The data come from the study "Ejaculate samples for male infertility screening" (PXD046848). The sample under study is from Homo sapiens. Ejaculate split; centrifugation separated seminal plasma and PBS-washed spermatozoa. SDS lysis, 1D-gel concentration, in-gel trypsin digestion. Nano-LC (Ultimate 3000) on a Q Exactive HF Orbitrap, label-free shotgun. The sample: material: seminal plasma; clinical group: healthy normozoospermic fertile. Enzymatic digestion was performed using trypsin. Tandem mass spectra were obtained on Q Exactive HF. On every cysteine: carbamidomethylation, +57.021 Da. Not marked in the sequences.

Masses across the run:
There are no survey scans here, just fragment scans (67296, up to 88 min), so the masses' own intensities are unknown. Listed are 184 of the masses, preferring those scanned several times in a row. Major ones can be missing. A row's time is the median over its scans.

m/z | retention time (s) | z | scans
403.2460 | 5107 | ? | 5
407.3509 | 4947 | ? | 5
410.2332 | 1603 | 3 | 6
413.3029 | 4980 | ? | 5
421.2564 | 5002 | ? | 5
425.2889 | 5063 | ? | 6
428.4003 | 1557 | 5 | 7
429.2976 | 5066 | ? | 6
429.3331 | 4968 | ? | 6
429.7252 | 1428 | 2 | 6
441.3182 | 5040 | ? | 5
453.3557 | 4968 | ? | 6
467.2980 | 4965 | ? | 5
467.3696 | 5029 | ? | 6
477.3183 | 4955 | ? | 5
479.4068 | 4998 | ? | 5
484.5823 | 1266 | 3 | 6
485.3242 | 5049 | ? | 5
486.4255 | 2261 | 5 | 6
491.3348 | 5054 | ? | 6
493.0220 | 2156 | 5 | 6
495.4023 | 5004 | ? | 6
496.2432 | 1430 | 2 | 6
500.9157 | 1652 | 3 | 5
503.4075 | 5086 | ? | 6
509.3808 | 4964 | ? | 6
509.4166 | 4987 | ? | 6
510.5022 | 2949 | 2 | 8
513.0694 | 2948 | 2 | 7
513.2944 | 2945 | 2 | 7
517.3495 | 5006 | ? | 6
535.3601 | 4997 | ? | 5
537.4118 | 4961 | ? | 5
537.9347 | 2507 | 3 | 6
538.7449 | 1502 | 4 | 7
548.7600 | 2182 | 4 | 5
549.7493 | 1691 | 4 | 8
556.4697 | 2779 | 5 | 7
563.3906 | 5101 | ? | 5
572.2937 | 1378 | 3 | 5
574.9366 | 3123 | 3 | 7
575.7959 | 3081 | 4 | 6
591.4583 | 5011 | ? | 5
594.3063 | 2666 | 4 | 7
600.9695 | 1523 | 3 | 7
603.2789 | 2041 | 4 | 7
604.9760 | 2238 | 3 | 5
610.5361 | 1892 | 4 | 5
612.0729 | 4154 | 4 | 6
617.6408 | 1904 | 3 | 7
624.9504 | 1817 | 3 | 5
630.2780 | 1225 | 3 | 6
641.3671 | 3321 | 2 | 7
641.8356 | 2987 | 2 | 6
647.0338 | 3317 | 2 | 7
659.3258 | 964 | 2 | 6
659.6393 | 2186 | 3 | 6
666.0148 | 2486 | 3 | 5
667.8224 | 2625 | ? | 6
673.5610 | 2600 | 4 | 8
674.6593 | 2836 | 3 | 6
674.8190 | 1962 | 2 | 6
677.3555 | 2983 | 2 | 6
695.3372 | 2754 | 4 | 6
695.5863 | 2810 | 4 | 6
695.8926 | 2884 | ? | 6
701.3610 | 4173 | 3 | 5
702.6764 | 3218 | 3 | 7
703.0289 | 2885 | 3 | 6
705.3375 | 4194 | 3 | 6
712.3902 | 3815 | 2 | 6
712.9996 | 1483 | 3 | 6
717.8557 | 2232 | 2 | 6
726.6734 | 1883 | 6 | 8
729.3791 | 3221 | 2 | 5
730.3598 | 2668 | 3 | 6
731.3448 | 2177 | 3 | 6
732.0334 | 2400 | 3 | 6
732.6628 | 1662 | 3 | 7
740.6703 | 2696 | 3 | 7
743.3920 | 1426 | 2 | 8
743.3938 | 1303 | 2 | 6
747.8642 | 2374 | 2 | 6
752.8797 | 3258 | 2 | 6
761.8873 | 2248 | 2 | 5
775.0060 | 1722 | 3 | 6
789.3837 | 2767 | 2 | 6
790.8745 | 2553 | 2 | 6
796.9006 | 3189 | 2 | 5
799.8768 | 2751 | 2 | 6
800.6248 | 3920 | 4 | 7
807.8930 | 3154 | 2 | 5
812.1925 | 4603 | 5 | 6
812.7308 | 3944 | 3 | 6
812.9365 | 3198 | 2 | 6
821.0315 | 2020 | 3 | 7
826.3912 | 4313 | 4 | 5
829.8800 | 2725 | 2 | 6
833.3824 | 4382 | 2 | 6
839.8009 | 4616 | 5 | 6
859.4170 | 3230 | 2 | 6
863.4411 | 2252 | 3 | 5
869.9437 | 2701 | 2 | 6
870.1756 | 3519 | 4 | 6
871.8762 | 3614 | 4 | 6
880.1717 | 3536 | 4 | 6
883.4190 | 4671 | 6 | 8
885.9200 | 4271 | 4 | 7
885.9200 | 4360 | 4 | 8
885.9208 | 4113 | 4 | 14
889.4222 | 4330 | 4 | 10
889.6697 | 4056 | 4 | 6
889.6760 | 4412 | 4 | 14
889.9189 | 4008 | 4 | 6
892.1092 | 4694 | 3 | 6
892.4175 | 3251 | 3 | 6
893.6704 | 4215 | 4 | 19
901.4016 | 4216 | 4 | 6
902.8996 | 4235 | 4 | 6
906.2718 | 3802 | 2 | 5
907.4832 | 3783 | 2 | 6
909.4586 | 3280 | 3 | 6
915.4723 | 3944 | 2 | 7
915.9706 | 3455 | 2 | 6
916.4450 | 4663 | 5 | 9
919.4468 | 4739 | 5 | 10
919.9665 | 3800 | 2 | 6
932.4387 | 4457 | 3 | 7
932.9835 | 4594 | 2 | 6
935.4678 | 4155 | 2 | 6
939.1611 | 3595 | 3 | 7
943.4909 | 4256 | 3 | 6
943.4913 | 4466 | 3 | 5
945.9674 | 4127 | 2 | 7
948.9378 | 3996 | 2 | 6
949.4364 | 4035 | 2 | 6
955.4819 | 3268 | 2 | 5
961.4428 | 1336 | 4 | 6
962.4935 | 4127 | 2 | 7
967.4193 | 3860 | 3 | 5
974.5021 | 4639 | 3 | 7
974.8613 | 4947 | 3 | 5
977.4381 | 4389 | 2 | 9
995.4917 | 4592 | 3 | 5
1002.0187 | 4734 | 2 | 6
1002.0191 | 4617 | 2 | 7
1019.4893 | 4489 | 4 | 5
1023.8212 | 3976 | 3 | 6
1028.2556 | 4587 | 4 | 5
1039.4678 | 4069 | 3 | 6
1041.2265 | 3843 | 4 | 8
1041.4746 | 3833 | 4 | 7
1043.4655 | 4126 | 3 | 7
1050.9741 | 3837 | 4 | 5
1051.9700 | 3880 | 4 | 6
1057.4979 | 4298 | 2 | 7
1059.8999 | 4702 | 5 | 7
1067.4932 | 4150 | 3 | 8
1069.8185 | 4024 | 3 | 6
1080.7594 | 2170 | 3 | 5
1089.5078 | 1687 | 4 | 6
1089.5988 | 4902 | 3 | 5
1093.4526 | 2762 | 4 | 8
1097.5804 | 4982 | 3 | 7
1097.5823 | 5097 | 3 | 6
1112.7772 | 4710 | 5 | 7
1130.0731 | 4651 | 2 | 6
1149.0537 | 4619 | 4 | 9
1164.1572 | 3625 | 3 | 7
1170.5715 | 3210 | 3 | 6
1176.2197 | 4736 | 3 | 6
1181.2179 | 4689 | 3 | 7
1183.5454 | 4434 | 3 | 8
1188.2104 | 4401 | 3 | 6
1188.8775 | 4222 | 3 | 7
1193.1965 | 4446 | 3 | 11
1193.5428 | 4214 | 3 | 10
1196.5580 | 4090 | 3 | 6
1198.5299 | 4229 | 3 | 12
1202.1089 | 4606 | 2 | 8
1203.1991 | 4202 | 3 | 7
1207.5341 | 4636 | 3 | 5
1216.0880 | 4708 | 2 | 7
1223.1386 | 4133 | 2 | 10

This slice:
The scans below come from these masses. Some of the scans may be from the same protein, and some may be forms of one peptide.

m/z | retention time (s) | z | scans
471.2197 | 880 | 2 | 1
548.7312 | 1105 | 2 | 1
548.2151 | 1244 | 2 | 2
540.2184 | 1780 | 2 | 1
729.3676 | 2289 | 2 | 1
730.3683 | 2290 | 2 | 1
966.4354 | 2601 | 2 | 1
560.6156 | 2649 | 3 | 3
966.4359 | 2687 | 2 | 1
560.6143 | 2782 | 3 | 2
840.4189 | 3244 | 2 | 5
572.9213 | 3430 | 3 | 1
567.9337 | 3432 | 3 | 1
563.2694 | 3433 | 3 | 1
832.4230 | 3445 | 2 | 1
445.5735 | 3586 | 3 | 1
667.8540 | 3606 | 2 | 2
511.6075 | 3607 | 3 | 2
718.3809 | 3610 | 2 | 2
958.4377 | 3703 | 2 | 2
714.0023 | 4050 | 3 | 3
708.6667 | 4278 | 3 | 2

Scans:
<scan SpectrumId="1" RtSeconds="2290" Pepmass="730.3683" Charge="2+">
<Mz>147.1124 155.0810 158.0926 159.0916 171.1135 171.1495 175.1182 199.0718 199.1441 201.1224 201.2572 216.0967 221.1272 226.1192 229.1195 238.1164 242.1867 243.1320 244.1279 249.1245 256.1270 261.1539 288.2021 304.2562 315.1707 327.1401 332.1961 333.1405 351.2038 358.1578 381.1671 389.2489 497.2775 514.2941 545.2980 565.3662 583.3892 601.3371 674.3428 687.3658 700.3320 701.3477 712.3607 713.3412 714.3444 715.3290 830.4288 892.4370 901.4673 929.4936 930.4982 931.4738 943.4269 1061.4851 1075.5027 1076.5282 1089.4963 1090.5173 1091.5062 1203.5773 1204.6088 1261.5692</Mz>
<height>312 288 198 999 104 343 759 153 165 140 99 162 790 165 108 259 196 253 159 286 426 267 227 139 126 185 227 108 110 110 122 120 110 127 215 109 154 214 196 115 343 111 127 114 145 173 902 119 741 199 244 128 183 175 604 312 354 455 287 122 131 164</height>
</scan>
Shortlist:
* GPTLCVVGCPLER as its M+2 isotope	near certain, 99%
Source protein: Kielin/chordin-like protein (KCP, Q6ZWJ8)
Fragment assignments:
155.0810	b2
158.0926	y1-NH3
175.1182	y1
238.1164	b3-H2O
256.1270	b3
351.2038	b4-H2O
497.2775	y4-NH3
514.2941	y4
713.3412	y6-H2O
714.3444	y6-H2O 13C
830.4288	y7
929.4936	y8
930.4982	y8 13C
1089.4963	y9

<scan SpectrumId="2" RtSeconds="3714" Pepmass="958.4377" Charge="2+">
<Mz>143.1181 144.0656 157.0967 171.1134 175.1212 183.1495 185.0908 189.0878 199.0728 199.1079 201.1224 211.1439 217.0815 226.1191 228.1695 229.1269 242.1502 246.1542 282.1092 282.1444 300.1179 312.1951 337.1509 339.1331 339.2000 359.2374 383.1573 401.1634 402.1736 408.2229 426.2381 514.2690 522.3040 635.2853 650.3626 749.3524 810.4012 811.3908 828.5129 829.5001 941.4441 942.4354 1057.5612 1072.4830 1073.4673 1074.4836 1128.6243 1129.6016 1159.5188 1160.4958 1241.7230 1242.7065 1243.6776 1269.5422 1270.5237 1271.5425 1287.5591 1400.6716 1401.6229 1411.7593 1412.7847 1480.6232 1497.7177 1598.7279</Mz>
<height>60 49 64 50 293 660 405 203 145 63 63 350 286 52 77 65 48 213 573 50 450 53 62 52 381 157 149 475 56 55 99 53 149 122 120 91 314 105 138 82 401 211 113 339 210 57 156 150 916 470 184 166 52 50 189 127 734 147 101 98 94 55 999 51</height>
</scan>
Shortlist:
* DTTTPIQSMMCQYLAR	near certain, 99%
Source protein: Glycodelin (PAEP, P09466)
Fragment assignments:
171.1134	internal TP-CO
175.1212	y1
183.1495	internal PI-CO
189.0878	a2
199.0728	b2-H2O
199.1079	internal TP
211.1439	internal PI
217.0815	b2
229.1269	y2-NH3
242.1502	internal IQ
246.1542	y2
300.1179	b3-H2O
339.2000	internal PIQ
359.2374	y3
401.1634	b4-H2O
426.2381	internal PIQS
522.3040	y4
635.2853	y10-H2O++
650.3626	y5
749.3524	y12++
810.4012	y6
941.4441	y7
1072.4830	y8
1159.5188	y9
1269.5422	y10-H2O
1270.5237	y10-NH3
1287.5591	y10
1400.6716	y11
1497.7177	y12
1598.7279	y13

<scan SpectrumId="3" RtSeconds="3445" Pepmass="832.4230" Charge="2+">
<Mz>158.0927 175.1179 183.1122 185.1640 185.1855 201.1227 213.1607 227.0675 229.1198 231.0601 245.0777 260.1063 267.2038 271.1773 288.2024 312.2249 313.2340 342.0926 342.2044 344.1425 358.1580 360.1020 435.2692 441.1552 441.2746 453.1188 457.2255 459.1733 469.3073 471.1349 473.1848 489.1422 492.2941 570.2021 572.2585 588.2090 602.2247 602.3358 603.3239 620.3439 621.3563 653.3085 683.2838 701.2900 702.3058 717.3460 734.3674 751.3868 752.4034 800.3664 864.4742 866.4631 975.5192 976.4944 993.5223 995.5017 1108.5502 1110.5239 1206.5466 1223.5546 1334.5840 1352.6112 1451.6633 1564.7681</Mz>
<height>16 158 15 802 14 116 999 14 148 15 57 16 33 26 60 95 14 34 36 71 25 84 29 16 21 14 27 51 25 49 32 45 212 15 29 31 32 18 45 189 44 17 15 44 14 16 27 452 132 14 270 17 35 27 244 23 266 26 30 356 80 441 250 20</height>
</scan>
Shortlist:
* VLVEDDEIMQGFIR	near certain, 99%
Source protein: Glycodelin (PAEP, P09466)
Fragment assignments:
158.0927	y1-NH3
175.1179	y1
185.1640	a2
201.1227	internal VE-CO
213.1607	b2
227.0675	internal ED-H2O
229.1198	internal VE
231.0601	internal DD
245.0777	internal ED
260.1063	internal MQ
271.1773	y2-NH3
288.2024	y2
312.2249	b3
342.0926	internal EDD-H2O
342.2044	internal LVE
344.1425	internal VED
358.1580	internal DEI
360.1020	internal EDD
435.2692	y3
441.2746	b4
457.2255	internal LVED
459.1733	internal VEDD
473.1848	internal DDEI
489.1422	internal EDDE
492.2941	y4
603.3239	y5-NH3
620.3439	y5
653.3085	b6-H2O
717.3460	y12-H2O++
734.3674	y6-NH3
751.3868	y6
800.3664	b7
864.4742	y7
975.5192	y8-H2O
976.4944	y8-NH3
993.5223	y8
1108.5502	y9
1206.5466	y10-NH3
1223.5546	y10
1334.5840	y11-H2O
1352.6112	y11
1451.6633	y12
1564.7681	y13

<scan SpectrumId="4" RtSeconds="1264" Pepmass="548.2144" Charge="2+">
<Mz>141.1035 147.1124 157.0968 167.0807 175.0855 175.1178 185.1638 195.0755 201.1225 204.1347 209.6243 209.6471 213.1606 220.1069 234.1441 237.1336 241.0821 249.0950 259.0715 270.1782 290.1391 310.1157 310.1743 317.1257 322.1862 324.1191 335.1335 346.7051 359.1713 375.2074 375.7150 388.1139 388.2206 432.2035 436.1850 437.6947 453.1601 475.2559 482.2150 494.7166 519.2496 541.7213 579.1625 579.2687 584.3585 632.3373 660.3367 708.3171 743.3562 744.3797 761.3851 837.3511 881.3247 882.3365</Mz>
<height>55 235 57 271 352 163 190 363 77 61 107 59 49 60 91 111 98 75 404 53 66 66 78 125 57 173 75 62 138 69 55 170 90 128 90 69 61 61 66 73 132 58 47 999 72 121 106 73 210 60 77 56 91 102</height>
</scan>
Shortlist:
* [Gln->pyro-Glu]-QM[Oxidation]EEPCRF	near certain, 99%
Source protein: Glycodelin (PAEP, P09466)
Fragment assignments:
195.0755	b2-CH4SO
259.0715	b2
290.1391	y4++
322.1862	y2
324.1191	b3-CH4SO
388.1139	b3
453.1601	b4-CH4SO
482.2150	y3
579.2687	y4
708.3171	y5
837.3511	y6

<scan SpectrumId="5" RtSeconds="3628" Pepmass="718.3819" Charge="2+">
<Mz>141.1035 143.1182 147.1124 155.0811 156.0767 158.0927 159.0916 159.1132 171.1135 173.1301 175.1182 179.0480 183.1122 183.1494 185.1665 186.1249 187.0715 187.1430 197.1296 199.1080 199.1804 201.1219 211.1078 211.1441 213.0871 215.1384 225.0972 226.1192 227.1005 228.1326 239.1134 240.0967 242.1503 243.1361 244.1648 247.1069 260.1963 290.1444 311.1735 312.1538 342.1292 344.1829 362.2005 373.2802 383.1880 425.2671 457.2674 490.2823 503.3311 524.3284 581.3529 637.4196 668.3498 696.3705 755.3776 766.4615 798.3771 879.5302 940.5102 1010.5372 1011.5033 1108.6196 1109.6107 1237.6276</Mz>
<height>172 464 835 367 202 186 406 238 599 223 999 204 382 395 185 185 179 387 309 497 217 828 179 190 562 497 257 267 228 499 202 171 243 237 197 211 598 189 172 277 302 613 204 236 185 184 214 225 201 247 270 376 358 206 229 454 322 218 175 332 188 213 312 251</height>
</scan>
Shortlist:
* TPEDNLEIVLHR	near certain, 99%
Source protein: Glycodelin (PAEP, P09466)
Fragment assignments:
158.0927	y1-NH3
171.1135	a2
175.1182	y1
199.1080	b2
342.1292	internal PED
425.2671	y3
524.3284	y4
637.4196	y5
766.4615	y6
879.5302	y7
1011.5033	b9
1108.6196	y9

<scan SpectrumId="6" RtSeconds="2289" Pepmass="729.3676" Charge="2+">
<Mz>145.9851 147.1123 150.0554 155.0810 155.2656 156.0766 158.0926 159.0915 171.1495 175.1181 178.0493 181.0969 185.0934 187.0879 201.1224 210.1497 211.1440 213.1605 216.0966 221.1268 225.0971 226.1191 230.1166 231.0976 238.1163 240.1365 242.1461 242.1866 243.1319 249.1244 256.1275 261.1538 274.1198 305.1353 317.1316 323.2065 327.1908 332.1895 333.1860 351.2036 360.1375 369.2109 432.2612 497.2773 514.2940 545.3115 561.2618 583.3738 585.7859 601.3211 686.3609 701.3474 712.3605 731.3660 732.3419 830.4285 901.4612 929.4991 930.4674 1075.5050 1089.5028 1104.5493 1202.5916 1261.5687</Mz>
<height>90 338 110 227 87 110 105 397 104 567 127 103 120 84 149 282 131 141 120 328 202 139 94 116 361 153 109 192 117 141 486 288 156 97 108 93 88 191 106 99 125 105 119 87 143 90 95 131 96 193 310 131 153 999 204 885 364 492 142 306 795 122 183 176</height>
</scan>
Shortlist:
* GPTLCVVGCPLER	near certain, 99%
Source protein: Kielin/chordin-like protein (KCP, Q6ZWJ8)
Fragment assignments:
155.0810	b2
158.0926	y1-NH3
175.1181	y1
238.1163	b3-H2O
256.1275	b3
351.2036	b4-H2O
369.2109	b4
497.2773	y4-NH3
514.2940	y4
1089.5028	y9
1202.5916	y10

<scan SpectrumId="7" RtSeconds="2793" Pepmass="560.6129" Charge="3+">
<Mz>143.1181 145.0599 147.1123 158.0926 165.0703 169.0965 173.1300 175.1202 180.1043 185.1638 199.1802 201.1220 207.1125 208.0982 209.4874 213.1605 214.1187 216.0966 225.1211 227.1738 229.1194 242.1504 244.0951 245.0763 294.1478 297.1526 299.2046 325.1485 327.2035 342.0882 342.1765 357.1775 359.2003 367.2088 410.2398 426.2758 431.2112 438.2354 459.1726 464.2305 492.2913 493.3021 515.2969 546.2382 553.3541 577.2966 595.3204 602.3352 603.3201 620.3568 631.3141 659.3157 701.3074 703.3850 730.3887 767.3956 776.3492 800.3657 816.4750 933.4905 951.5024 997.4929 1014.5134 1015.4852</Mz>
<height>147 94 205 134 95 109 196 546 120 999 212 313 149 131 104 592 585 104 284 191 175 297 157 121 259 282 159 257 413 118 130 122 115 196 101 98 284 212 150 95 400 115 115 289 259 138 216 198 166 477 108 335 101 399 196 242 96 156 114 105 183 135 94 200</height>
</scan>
Compared with scan 3, the neutral mass is about 15.99 Da heavier. Shared peaks include scan 3's b2, b7, y1, y4 and y5.
Shortlist:
* VLVEDDEIM[Oxidation]QGFIR	very likely, 90%
Source protein: Glycodelin (PAEP, P09466)
Fragment assignments:
158.0926	y1-NH3
175.1202	y1
185.1638	a2
213.1605	b2
459.1726	internal VEDD
492.2913	y4
603.3201	y5-NH3
620.3568	y5
767.3956	y6
800.3657	b7
816.4750	y7-CH4SO

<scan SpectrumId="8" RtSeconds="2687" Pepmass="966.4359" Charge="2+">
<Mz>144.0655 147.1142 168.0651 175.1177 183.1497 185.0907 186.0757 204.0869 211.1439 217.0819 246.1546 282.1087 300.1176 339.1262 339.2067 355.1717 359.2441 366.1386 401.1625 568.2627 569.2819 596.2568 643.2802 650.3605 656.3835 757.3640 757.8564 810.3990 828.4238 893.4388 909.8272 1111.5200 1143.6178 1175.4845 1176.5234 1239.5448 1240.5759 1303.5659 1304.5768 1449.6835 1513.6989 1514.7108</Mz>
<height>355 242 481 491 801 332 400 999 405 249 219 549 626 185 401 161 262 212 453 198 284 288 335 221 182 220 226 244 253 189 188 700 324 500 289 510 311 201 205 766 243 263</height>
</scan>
Compared with scan 2, the neutral mass is about 16.00 Da heavier. Shared peaks include scan 2's b2, y1, y2, y3, y5 and y6. Moved by the same mass: that scan's y10 to 1303.5659, y12 to 1513.6989.
Shortlist:
* DTTTPIQSM[Oxidation]MCQYLAR	toss-up, 55%
* DTTTPIQSMM[Oxidation]CQYLAR	toss-up, 45%
The fragments leave the site open.
Source protein: Glycodelin (PAEP, P09466)
Fragment assignments (best match):
175.1177	y1
217.0819	b2
246.1546	y2
300.1176	b3-H2O
359.2441	y3
401.1625	b4-H2O
643.2802	y10-H2O++
650.3605	y5
757.3640	b7
810.3990	y6
1175.4845	y9
1303.5659	y10
1304.5768	y10 13C
1513.6989	y12
1514.7108	y12 13C

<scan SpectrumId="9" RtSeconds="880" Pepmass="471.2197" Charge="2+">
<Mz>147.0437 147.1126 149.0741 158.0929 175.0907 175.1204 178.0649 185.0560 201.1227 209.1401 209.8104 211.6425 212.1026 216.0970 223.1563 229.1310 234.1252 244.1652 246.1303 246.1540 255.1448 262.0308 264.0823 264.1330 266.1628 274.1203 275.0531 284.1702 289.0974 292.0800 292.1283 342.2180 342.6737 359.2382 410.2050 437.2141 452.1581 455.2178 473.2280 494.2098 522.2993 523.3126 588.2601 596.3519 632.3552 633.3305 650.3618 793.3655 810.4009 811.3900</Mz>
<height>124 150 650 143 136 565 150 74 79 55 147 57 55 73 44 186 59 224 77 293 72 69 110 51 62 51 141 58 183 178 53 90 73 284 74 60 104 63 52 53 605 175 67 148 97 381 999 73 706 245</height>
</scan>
Against scan 2, this peptide measures about 974.44 Da lighter. The peaks in common include that scan's y1, y2, y3, y4, y5 and y6.
Shortlist:
* MCQYLAR	near certain, 99%
Source protein: Glycodelin (PAEP, P09466)
Fragment assignments:
158.0929	y1-NH3
175.1204	y1
229.1310	y2-NH3
246.1540	y2
264.0823	a2
264.1330	internal QY-CO
289.0974	internal CQ
292.0800	b2
292.1283	internal QY
342.2180	y3-NH3
359.2382	y3
452.1581	internal CQY
522.2993	y4
633.3305	y5-NH3
650.3618	y5
793.3655	y6-NH3
810.4009	y6

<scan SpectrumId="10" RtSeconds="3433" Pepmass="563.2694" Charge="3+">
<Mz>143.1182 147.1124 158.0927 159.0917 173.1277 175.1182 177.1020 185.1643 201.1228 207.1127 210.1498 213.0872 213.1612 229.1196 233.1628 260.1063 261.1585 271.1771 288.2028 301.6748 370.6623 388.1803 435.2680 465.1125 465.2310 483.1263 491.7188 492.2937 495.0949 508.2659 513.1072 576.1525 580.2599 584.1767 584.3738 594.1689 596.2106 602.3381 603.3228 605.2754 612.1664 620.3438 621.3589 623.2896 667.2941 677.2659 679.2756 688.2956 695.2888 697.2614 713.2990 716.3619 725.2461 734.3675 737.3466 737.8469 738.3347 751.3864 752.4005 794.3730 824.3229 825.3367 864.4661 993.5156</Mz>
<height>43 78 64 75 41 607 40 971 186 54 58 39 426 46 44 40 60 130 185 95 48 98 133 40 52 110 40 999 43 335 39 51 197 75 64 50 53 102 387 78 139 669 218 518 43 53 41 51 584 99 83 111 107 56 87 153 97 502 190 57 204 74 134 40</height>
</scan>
Relative to scan 3, the neutral mass is about 23.95 Da heavier. Recurring here: that scan's y1, y2, y3, y4, y5, y6, y7 and y8. Shifted by that mass: that scan's b4 to 465.2310, b7 to 824.3229.
Shortlist:
* VLVEDDEIMQGFIR with an aluminium ion in place of three protons (+23.958 Da) (unlocalised)	very likely, 90%
Source protein: Glycodelin (PAEP, P09466)
Fragment assignments:
158.0927	y1-NH3
175.1182	y1
185.1643	a2
213.1612	b2
233.1628	internal FI-CO
260.1063	internal MQ
261.1585	internal FI
271.1771	y2-NH3
288.2028	y2
435.2680	y3
465.2310	b4
483.1263	internal VE[Cation:Al]DD
492.2937	y4
513.1072	internal E[Cation:Al]DDE
580.2599	b5
603.3228	y5-NH3
620.3438	y5
677.2659	b6-H2O
695.2888	b6
734.3675	y6-NH3
738.3347	y12++
751.3864	y6
824.3229	b7
864.4661	y7
993.5156	y8

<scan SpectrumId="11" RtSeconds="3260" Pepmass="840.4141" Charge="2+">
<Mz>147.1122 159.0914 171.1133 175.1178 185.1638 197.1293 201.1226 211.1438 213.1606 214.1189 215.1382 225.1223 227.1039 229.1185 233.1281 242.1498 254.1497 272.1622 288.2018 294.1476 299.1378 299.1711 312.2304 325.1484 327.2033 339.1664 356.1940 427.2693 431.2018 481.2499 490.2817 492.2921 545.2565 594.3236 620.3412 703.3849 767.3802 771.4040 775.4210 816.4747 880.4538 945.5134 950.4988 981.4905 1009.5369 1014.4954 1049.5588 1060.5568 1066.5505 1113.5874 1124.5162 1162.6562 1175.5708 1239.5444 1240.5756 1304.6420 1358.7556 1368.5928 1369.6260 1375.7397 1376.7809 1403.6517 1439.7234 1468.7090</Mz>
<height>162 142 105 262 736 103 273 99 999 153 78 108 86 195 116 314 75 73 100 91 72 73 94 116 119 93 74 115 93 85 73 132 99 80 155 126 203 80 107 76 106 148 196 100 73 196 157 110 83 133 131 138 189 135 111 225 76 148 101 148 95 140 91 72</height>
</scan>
Same neutral mass as scan 7, at another charge, but 8 min later. Shared peaks include that scan's b2, y1, y4 and y6.
Shortlist:
* VLVEDDEIM[Oxidation]QGFIR	very likely, 90%
Source protein: Glycodelin (PAEP, P09466)
Fragment assignments:
175.1178	y1
185.1638	a2
213.1606	b2
288.2018	y2
312.2304	b3
492.2921	y4
620.3412	y5
703.3849	y6-CH4SO
767.3802	y6
880.4538	y7
945.5134	y8-CH4SO
1124.5162	y9
1239.5444	y10
1368.5928	y11

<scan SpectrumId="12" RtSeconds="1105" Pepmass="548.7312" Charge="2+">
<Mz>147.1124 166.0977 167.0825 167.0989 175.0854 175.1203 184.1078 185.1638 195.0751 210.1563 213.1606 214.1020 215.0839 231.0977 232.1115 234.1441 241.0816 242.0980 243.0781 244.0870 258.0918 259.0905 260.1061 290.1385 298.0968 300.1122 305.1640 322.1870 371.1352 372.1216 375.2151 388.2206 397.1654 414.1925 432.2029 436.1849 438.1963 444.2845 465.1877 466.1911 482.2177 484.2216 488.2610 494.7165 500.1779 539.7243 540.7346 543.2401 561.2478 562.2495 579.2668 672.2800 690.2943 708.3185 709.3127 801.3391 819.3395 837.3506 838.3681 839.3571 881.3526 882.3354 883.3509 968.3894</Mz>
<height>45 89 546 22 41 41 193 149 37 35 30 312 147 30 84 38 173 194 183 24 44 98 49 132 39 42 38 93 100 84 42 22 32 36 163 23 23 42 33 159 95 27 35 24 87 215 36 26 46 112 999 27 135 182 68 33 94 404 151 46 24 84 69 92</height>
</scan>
Compared with scan 4, the neutral mass is about 1.03 Da heavier. The peaks in common include scan 4's y2, y3, y4, y4++, y5 and y6. Moved by the same mass: scan 4's b2 to 260.1061.
Shortlist:
* QMEEPCRF	near certain, 99%
Source protein: Glycodelin (PAEP, P09466)
Fragment assignments:
231.0977	internal EE-CO
232.1115	a2
241.0816	internal EE-H2O
242.0980	b2-H2O
243.0781	b2-NH3
258.0918	internal PC
259.0905	internal EE
260.1061	b2
290.1385	y4++
305.1640	y2-NH3
322.1870	y2
371.1352	b3-H2O
372.1216	b3-NH3
414.1925	internal PCR
465.1877	y3-NH3
466.1911	b7++
482.2177	y3
500.1779	b4-H2O
539.7243	parent-H2O++
562.2495	y4-NH3
579.2668	y4
708.3185	y5
819.3395	y6-H2O
837.3506	y6
968.3894	y7

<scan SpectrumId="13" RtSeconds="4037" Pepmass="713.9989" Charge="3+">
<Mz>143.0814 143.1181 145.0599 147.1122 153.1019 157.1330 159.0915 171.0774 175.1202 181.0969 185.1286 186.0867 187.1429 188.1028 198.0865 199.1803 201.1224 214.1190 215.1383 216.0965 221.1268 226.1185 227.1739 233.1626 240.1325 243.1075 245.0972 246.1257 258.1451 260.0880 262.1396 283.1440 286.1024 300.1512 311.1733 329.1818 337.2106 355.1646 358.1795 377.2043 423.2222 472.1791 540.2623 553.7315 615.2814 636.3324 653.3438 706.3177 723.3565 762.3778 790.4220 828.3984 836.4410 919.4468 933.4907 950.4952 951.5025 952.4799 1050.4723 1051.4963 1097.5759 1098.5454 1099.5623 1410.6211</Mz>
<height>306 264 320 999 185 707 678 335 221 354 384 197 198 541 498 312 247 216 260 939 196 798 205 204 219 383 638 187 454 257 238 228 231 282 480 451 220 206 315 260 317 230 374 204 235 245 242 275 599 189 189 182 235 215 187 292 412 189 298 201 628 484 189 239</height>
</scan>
Shortlist:
* SGDPM[Oxidation]ILSCLMEHLYTEK	very likely, 95%
* SGDPMILSCLM[Oxidation]EHLYTEK	long shot, 5%
The fragments leave the site open.
Source protein: Golgi apparatus protein 1 (GLG1, Q92896)
Fragment assignments (best match):
145.0599	b2
147.1122	y1
258.1451	y2-H2O
260.0880	b3
377.2043	y3
540.2623	y4
636.3324	y5-NH3
653.3438	y5
762.3778	y12++
790.4220	y6
919.4468	y7
1050.4723	y8
1410.6211	y11

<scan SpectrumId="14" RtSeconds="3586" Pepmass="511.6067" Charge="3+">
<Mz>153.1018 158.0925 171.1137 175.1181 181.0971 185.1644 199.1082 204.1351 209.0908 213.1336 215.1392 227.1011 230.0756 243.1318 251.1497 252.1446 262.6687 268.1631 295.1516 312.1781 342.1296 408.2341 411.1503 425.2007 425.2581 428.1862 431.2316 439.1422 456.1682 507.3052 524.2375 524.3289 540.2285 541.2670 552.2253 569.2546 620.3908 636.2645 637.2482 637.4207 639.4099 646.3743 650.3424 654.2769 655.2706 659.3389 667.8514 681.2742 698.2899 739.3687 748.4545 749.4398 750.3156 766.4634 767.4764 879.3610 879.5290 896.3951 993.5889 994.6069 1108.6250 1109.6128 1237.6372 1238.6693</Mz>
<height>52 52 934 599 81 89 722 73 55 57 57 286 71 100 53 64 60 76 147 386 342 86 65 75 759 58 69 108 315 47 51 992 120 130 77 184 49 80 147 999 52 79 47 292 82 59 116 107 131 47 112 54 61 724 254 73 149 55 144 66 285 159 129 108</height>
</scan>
Relative to scan 5, the neutral mass is about 97.05 Da heavier. Recurring here: scan 5's y1, y3, y4, y5, y6, y7 and y9.
Shortlist:
* PTPEDNLEIVLHR	near certain, 99%
Source protein: Glycodelin (PAEP, P09466)
Fragment assignments:
158.0925	y1-NH3
171.1137	a2
175.1181	y1
181.0971	b2-H2O
199.1082	b2
209.0908	internal PE-H2O
213.1336	y3++
215.1392	internal LE-CO
227.1011	internal PE
230.0756	internal DN
243.1318	internal LE
251.1497	internal LH
262.6687	y4++
268.1631	a3
295.1516	y2-NH3
312.1781	y2
342.1296	internal PED
408.2341	y3-NH3
425.2007	b4
425.2581	y3
456.1682	internal PEDN
507.3052	y4-NH3
524.3289	y4
540.2285	b5
569.2546	internal PEDNL
620.3908	y5-NH3
636.2645	b6-H2O
637.2482	b6-NH3
637.4207	y5
654.2769	b6
659.3389	y11-NH3++
667.8514	y11++
748.4545	y6-H2O
749.4398	y6-NH3
750.3156	b7-NH3
766.4634	y6
879.3610	b8-NH3
879.5290	y7
896.3951	b8
993.5889	y8
1108.6250	y9
1237.6372	y10

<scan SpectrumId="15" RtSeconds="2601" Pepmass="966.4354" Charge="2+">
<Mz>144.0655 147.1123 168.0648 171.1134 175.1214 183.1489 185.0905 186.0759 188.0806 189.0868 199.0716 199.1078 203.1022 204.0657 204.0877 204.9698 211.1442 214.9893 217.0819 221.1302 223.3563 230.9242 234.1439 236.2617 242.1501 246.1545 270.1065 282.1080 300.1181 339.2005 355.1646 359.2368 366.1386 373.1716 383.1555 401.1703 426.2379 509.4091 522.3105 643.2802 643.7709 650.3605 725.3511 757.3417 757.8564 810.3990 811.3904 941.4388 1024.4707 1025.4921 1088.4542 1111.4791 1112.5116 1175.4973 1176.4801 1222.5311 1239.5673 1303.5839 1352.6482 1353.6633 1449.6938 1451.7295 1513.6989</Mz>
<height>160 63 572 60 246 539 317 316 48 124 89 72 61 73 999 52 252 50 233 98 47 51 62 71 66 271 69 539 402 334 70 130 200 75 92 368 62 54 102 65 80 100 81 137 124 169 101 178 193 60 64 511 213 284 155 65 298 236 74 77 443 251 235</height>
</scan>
Relative to scan 2, the neutral mass is about 16.00 Da heavier. Shared peaks include scan 2's b2, y1, y2, y3, y4, y5, y6 and y7. Moved by the same mass, divided by the ion's charge: scan 2's y8 to 1088.4542, y9 to 1175.4973, y12 to 1513.6989, y12++ to 757.3417.
Shortlist:
* DTTTPIQSM[Oxidation]MCQYLAR	very likely, 95%
Source protein: Glycodelin (PAEP, P09466)
Fragment assignments:
175.1214	y1
189.0868	a2
199.0716	b2-H2O
217.0819	b2
246.1545	y2
300.1181	b3-H2O
339.2005	internal PIQ
359.2368	y3
401.1703	b4-H2O
426.2379	internal PIQS
522.3105	y4
643.2802	y10-H2O++
643.7709	y10-NH3++
650.3605	y5
725.3511	y12-CH4SO++
757.3417	y12++
810.3990	y6
941.4388	y7
1024.4707	y8-CH4SO
1088.4542	y8
1175.4973	y9
1239.5673	y10-CH4SO
1303.5839	y10
1352.6482	y11-CH4SO
1353.6633	y11-CH4SO 13C
1449.6938	y12-CH4SO
1513.6989	y12

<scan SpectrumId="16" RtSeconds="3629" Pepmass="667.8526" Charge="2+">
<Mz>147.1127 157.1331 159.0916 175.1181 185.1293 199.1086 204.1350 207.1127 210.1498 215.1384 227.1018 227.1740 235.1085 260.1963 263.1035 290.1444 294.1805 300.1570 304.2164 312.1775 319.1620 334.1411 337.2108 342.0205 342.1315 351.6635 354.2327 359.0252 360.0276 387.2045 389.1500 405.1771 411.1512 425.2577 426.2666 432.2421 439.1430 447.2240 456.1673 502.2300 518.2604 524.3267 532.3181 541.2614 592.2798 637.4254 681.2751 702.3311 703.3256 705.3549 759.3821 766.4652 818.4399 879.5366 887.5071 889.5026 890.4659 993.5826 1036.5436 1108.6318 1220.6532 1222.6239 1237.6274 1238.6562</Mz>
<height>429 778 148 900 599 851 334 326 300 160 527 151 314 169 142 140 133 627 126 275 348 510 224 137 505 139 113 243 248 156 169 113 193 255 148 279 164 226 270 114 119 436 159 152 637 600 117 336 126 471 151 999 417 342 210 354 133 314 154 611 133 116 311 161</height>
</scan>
Relative to scan 5, this peptide measures about 101.06 Da lighter. Recurring here: that scan's y1, y3, y4, y5, y6, y7 and y9.
Shortlist:
* PEDNLEIVLHR	near certain, 99%
Source protein: Glycodelin (PAEP, P09466)
Fragment assignments:
175.1181	y1
199.1086	a2
227.1018	b2
312.1775	y2
342.1315	b3
425.2577	y3
439.1430	b4-NH3
456.1673	b4
524.3267	y4
637.4254	y5
681.2751	b6-NH3
766.4652	y6
879.5366	y7
993.5826	y8
1108.6318	y9

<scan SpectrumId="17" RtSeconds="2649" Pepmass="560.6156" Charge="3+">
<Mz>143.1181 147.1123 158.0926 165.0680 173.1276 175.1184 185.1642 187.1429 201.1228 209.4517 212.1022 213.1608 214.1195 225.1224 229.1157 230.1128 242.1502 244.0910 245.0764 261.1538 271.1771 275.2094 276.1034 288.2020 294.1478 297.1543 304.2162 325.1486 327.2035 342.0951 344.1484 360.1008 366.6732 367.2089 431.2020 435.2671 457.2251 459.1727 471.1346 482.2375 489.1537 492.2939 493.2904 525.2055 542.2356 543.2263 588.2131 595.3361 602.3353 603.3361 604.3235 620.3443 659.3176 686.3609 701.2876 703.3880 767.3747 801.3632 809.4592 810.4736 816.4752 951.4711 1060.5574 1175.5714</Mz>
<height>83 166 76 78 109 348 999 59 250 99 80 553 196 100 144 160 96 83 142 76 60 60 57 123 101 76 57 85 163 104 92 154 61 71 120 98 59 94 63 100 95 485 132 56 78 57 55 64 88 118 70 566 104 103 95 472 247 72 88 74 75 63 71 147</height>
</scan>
Same precursor as scan 7, but 2 min earlier. The peaks in common include scan 7's b2, y1, y4 and y5.
Shortlist:
* VLVEDDEIM[Oxidation]QGFIR	near certain, 99%
Source protein: Glycodelin (PAEP, P09466)
Fragment assignments:
158.0926	y1-NH3
175.1184	y1
185.1642	a2
201.1228	internal VE-CO
213.1608	b2
229.1157	internal VE
245.0764	internal ED
271.1771	y2-NH3
288.2020	y2
360.1008	internal EDD
435.2671	y3
457.2251	internal LVED
459.1727	internal VEDD
492.2939	y4
603.3361	y5-NH3
620.3443	y5
703.3880	y6-CH4SO
767.3747	y6
816.4752	y7-CH4SO
1175.5714	y10-CH4SO

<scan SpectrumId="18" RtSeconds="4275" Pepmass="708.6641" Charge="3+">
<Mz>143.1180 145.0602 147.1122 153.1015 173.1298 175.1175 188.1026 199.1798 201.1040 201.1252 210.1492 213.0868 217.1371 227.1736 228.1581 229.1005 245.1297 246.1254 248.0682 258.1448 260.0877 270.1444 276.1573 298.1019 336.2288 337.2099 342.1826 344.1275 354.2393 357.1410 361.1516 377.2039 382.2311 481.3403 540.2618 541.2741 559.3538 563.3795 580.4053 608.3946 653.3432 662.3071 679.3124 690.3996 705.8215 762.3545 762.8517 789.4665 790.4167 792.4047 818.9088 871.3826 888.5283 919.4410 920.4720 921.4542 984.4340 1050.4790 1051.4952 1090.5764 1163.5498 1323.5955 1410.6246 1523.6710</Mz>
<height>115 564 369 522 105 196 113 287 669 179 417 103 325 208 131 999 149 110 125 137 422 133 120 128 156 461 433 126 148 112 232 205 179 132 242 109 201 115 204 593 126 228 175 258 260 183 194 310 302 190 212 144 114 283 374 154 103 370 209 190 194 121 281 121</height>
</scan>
Against scan 13, the neutral mass is about 16.00 Da lighter. Recurring here: that scan's y1, y3, y4, y5, y6, y7, y8 and y11.
Shortlist:
* SGDPMILSCLMEHLYTEK	near certain, 99%
Source protein: Golgi apparatus protein 1 (GLG1, Q92896)
Fragment assignments:
145.0602	b2
147.1122	y1
258.1448	y2-H2O
260.0877	b3
276.1573	y2
342.1826	internal PMI
344.1275	internal DPM
357.1410	b4
361.1516	internal LSC
377.2039	y3
540.2618	y4
653.3432	y5
662.3071	y10++
705.8215	y11++
762.3545	y12++
762.8517	y12++ 13C
790.4167	y6
818.9088	y13++
919.4410	y7
1050.4790	y8
1323.5955	y10
1410.6246	y11
Apparently also in the isolation window: VQHQDALQISDVVMASLLR (3+, m/z 708.38): y1 175.1175, y5 559.3538, b6 679.3124, y7 789.4665, y8 888.5283

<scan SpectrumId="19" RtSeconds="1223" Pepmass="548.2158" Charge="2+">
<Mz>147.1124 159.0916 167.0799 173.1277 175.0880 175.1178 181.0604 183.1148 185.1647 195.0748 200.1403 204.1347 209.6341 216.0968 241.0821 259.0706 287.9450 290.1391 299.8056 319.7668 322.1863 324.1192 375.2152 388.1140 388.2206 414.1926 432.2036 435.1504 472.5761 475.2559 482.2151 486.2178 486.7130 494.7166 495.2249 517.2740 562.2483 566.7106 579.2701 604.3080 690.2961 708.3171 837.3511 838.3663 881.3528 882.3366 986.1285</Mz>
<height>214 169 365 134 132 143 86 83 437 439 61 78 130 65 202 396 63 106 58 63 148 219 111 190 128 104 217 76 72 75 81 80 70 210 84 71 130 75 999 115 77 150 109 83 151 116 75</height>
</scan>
Same precursor as scan 4. The peaks in common include that scan's b2, b3, y2, y3, y4, y4++, y5 and y6.
Shortlist:
* [Gln->pyro-Glu]-QM[Oxidation]EEPCRF	near certain, 99%
Source protein: Glycodelin (PAEP, P09466)
Fragment assignments:
195.0748	b2-CH4SO
259.0706	b2
290.1391	y4++
322.1863	y2
324.1192	b3-CH4SO
388.1140	b3
414.1926	internal PCR
482.2151	y3
562.2483	y4-NH3
579.2701	y4
690.2961	y5-H2O
708.3171	y5
837.3511	y6

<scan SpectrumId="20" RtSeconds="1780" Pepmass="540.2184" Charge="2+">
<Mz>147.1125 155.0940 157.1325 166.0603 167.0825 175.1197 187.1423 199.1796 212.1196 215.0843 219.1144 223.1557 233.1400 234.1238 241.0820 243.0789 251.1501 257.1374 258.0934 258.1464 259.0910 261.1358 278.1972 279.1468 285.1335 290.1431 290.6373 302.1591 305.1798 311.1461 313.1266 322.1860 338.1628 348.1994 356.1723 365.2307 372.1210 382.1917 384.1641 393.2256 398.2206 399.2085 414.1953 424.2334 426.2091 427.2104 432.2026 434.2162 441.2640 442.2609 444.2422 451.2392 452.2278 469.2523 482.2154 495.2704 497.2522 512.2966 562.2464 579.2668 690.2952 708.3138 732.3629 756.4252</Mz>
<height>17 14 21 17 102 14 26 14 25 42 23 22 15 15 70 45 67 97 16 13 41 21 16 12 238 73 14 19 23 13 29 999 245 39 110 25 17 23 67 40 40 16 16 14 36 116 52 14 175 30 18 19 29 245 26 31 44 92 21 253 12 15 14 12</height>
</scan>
Against scan 4, this peptide measures about 15.99 Da lighter. Shared peaks include that scan's y2, y3, y4 and y5. Shifted by that mass: that scan's b2 to 243.0789, b3 to 372.1210.
Shortlist:
* [Gln->pyro-Glu]-QMEEPCRF	near certain, 99%
Source protein: Glycodelin (PAEP, P09466)
Fragment assignments:
215.0843	a2
243.0789	b2
322.1860	y2
372.1210	b3
482.2154	y3
562.2464	y4-NH3
579.2668	y4
690.2952	y5-H2O
708.3138	y5

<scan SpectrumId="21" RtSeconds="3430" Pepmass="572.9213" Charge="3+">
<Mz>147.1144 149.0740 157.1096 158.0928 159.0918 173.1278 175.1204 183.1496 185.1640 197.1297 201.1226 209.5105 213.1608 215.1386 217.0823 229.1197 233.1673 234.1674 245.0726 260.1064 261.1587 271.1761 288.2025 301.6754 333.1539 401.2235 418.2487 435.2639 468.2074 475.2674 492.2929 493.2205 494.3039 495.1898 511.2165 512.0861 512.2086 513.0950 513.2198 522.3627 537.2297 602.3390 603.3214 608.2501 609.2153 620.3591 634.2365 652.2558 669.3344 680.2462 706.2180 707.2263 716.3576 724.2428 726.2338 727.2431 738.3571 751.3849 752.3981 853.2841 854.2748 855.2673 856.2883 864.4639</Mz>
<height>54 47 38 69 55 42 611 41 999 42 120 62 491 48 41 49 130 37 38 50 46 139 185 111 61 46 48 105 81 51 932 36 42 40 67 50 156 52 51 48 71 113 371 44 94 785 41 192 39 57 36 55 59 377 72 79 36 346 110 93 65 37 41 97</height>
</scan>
Compared with scan 3, the neutral mass is about 52.91 Da heavier. The peaks in common include that scan's b2, y1, y2, y3, y4, y5, y6 and y7. Moved by the same mass: that scan's b7 to 853.2841.
Shortlist:
* VLVEDDEIMQGFIR plus an iron(III) ion in place of three protons (+52.911 Da), site not determined	very likely, 90%
Source protein: Glycodelin (PAEP, P09466)
Fragment assignments:
157.1096	y1-H2O
158.0928	y1-NH3
175.1204	y1
185.1640	a2
213.1608	b2
233.1673	internal FI-CO
260.1064	internal MQ
261.1587	internal FI
271.1761	y2-NH3
288.2025	y2
418.2487	y3-NH3
435.2639	y3
475.2674	y4-NH3
492.2929	y4
512.0861	internal VE[Cation:Fe]DD
603.3214	y5-NH3
609.2153	b5
620.3591	y5
706.2180	b6-H2O
724.2428	b6
751.3849	y6
853.2841	b7
864.4639	y7

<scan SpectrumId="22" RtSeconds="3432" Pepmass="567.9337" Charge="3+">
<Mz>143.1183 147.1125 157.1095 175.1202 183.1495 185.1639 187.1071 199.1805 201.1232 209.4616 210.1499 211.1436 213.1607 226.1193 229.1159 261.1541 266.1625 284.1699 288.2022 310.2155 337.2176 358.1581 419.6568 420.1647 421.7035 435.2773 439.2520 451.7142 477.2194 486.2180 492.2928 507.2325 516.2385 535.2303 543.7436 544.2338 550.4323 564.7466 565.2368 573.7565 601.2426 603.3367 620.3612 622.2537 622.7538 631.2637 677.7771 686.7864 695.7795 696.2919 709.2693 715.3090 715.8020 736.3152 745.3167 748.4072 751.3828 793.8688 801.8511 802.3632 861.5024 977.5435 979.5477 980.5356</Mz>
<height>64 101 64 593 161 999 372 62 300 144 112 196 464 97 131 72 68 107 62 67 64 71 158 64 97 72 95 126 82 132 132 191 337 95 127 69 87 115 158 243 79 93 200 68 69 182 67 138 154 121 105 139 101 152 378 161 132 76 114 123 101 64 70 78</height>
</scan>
Against scan 3, this peptide measures about 37.95 Da heavier. The peaks in common include that scan's b2, y1, y2, y3, y4 and y6.
Shortlist:
* VLVEDDEIMQGFIR + a calcium ion in place of two protons (+37.947 Da) (site open)	very likely, 90%
Source protein: Glycodelin (PAEP, P09466)
Fragment assignments:
157.1095	y1-H2O
175.1202	y1
185.1639	a2
201.1232	internal VE-CO
213.1607	b2
229.1159	internal VE
288.2022	y2
435.2773	y3
492.2928	y4
564.7466	y9-H2O++
565.2368	y9-NH3++
573.7565	y9++
603.3367	y5-NH3
620.3612	y5
622.2537	y10-H2O++
622.7538	y10-NH3++
631.2637	y10++
686.7864	y11-H2O++
695.7795	y11++
709.2693	b6
736.3152	y12-H2O++
745.3167	y12++
751.3828	y6
801.8511	y13++

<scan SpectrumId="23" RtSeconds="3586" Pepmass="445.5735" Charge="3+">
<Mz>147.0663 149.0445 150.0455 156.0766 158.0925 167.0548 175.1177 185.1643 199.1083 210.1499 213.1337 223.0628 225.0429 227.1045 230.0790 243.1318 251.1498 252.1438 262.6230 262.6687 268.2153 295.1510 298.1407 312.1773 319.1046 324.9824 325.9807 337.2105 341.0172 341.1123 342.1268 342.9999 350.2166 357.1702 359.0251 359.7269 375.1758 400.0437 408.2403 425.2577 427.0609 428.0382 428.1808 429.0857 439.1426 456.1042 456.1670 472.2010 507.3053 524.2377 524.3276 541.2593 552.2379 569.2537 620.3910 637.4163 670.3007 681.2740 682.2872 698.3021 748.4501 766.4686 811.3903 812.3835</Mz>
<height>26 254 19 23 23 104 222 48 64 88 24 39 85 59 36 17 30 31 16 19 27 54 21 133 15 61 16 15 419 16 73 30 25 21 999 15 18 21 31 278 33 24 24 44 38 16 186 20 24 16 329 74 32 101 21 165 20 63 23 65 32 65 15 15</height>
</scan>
Same neutral mass as scan 16, at another charge. Shared peaks include that scan's b3, b4, y1, y2, y3, y4, y5 and y6.
Shortlist:
* PEDNLEIVLHR	near certain, 99%
Source protein: Glycodelin (PAEP, P09466)
Fragment assignments:
158.0925	y1-NH3
175.1177	y1
199.1083	a2
213.1337	y3++
227.1045	b2
243.1318	internal LE
251.1498	internal LH
262.6687	y4++
295.1510	y2-NH3
312.1773	y2
342.1268	b3
350.2166	internal VLH
408.2403	y3-NH3
425.2577	y3
439.1426	b4-NH3
456.1670	b4
472.2010	internal EDNL
507.3053	y4-NH3
524.3276	y4
541.2593	a5
552.2379	b5-NH3
569.2537	b5
620.3910	y5-NH3
637.4163	y5
670.3007	a6
681.2740	b6-NH3
698.3021	b6
748.4501	y6-H2O
766.4686	y6
811.3903	b7

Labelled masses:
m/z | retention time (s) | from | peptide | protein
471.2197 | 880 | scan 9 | MCQYLAR | PAEP
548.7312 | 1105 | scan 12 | QMEEPCRF | PAEP
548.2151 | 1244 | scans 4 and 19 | [Gln->pyro-Glu]-QM[Oxidation]EEPCRF | PAEP
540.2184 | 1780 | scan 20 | [Gln->pyro-Glu]-QMEEPCRF | PAEP
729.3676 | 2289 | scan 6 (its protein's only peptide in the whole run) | GPTLCVVGCPLER | KCP (rests on one peptide)
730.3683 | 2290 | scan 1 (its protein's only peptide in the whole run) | GPTLCVVGCPLER as its M+2 isotope | KCP (rests on one peptide)
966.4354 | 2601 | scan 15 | DTTTPIQSM[Oxidation]MCQYLAR | PAEP
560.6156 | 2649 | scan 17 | VLVEDDEIM[Oxidation]QGFIR | PAEP
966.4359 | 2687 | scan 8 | DTTTPIQSM[Oxidation]MCQYLAR (site uncertain) | PAEP
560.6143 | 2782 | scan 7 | VLVEDDEIM[Oxidation]QGFIR | PAEP
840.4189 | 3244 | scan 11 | VLVEDDEIM[Oxidation]QGFIR | PAEP
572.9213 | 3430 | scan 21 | VLVEDDEIMQGFIR plus an iron(III) ion in place of three protons (+52.911 Da), site not determined | PAEP
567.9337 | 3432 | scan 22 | VLVEDDEIMQGFIR with a calcium ion in place of two protons (+37.947 Da); the site is not settled | PAEP
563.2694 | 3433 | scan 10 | VLVEDDEIMQGFIR plus an aluminium ion in place of three protons (+23.958 Da), site not determined | PAEP
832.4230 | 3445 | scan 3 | VLVEDDEIMQGFIR | PAEP
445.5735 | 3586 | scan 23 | PEDNLEIVLHR | PAEP
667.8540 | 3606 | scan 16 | PEDNLEIVLHR | PAEP
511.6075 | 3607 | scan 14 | PTPEDNLEIVLHR | PAEP
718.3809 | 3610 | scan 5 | TPEDNLEIVLHR | PAEP
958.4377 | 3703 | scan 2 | DTTTPIQSMMCQYLAR | PAEP
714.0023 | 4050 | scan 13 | SGDPM[Oxidation]ILSCLMEHLYTEK (site uncertain) | GLG1
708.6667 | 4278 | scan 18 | SGDPMILSCLMEHLYTEK | GLG1

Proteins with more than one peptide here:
- Scans 2, 3, 4, 5, 7, 8, 9, 10, 11, 12, 14, 15, 16, 17, 19, 20, 21, 22 and 23: 7 peptides of Glycodelin (PAEP, P09466). These scans cover residues 66-78, 127-156 and 173-180 of its 180 residues.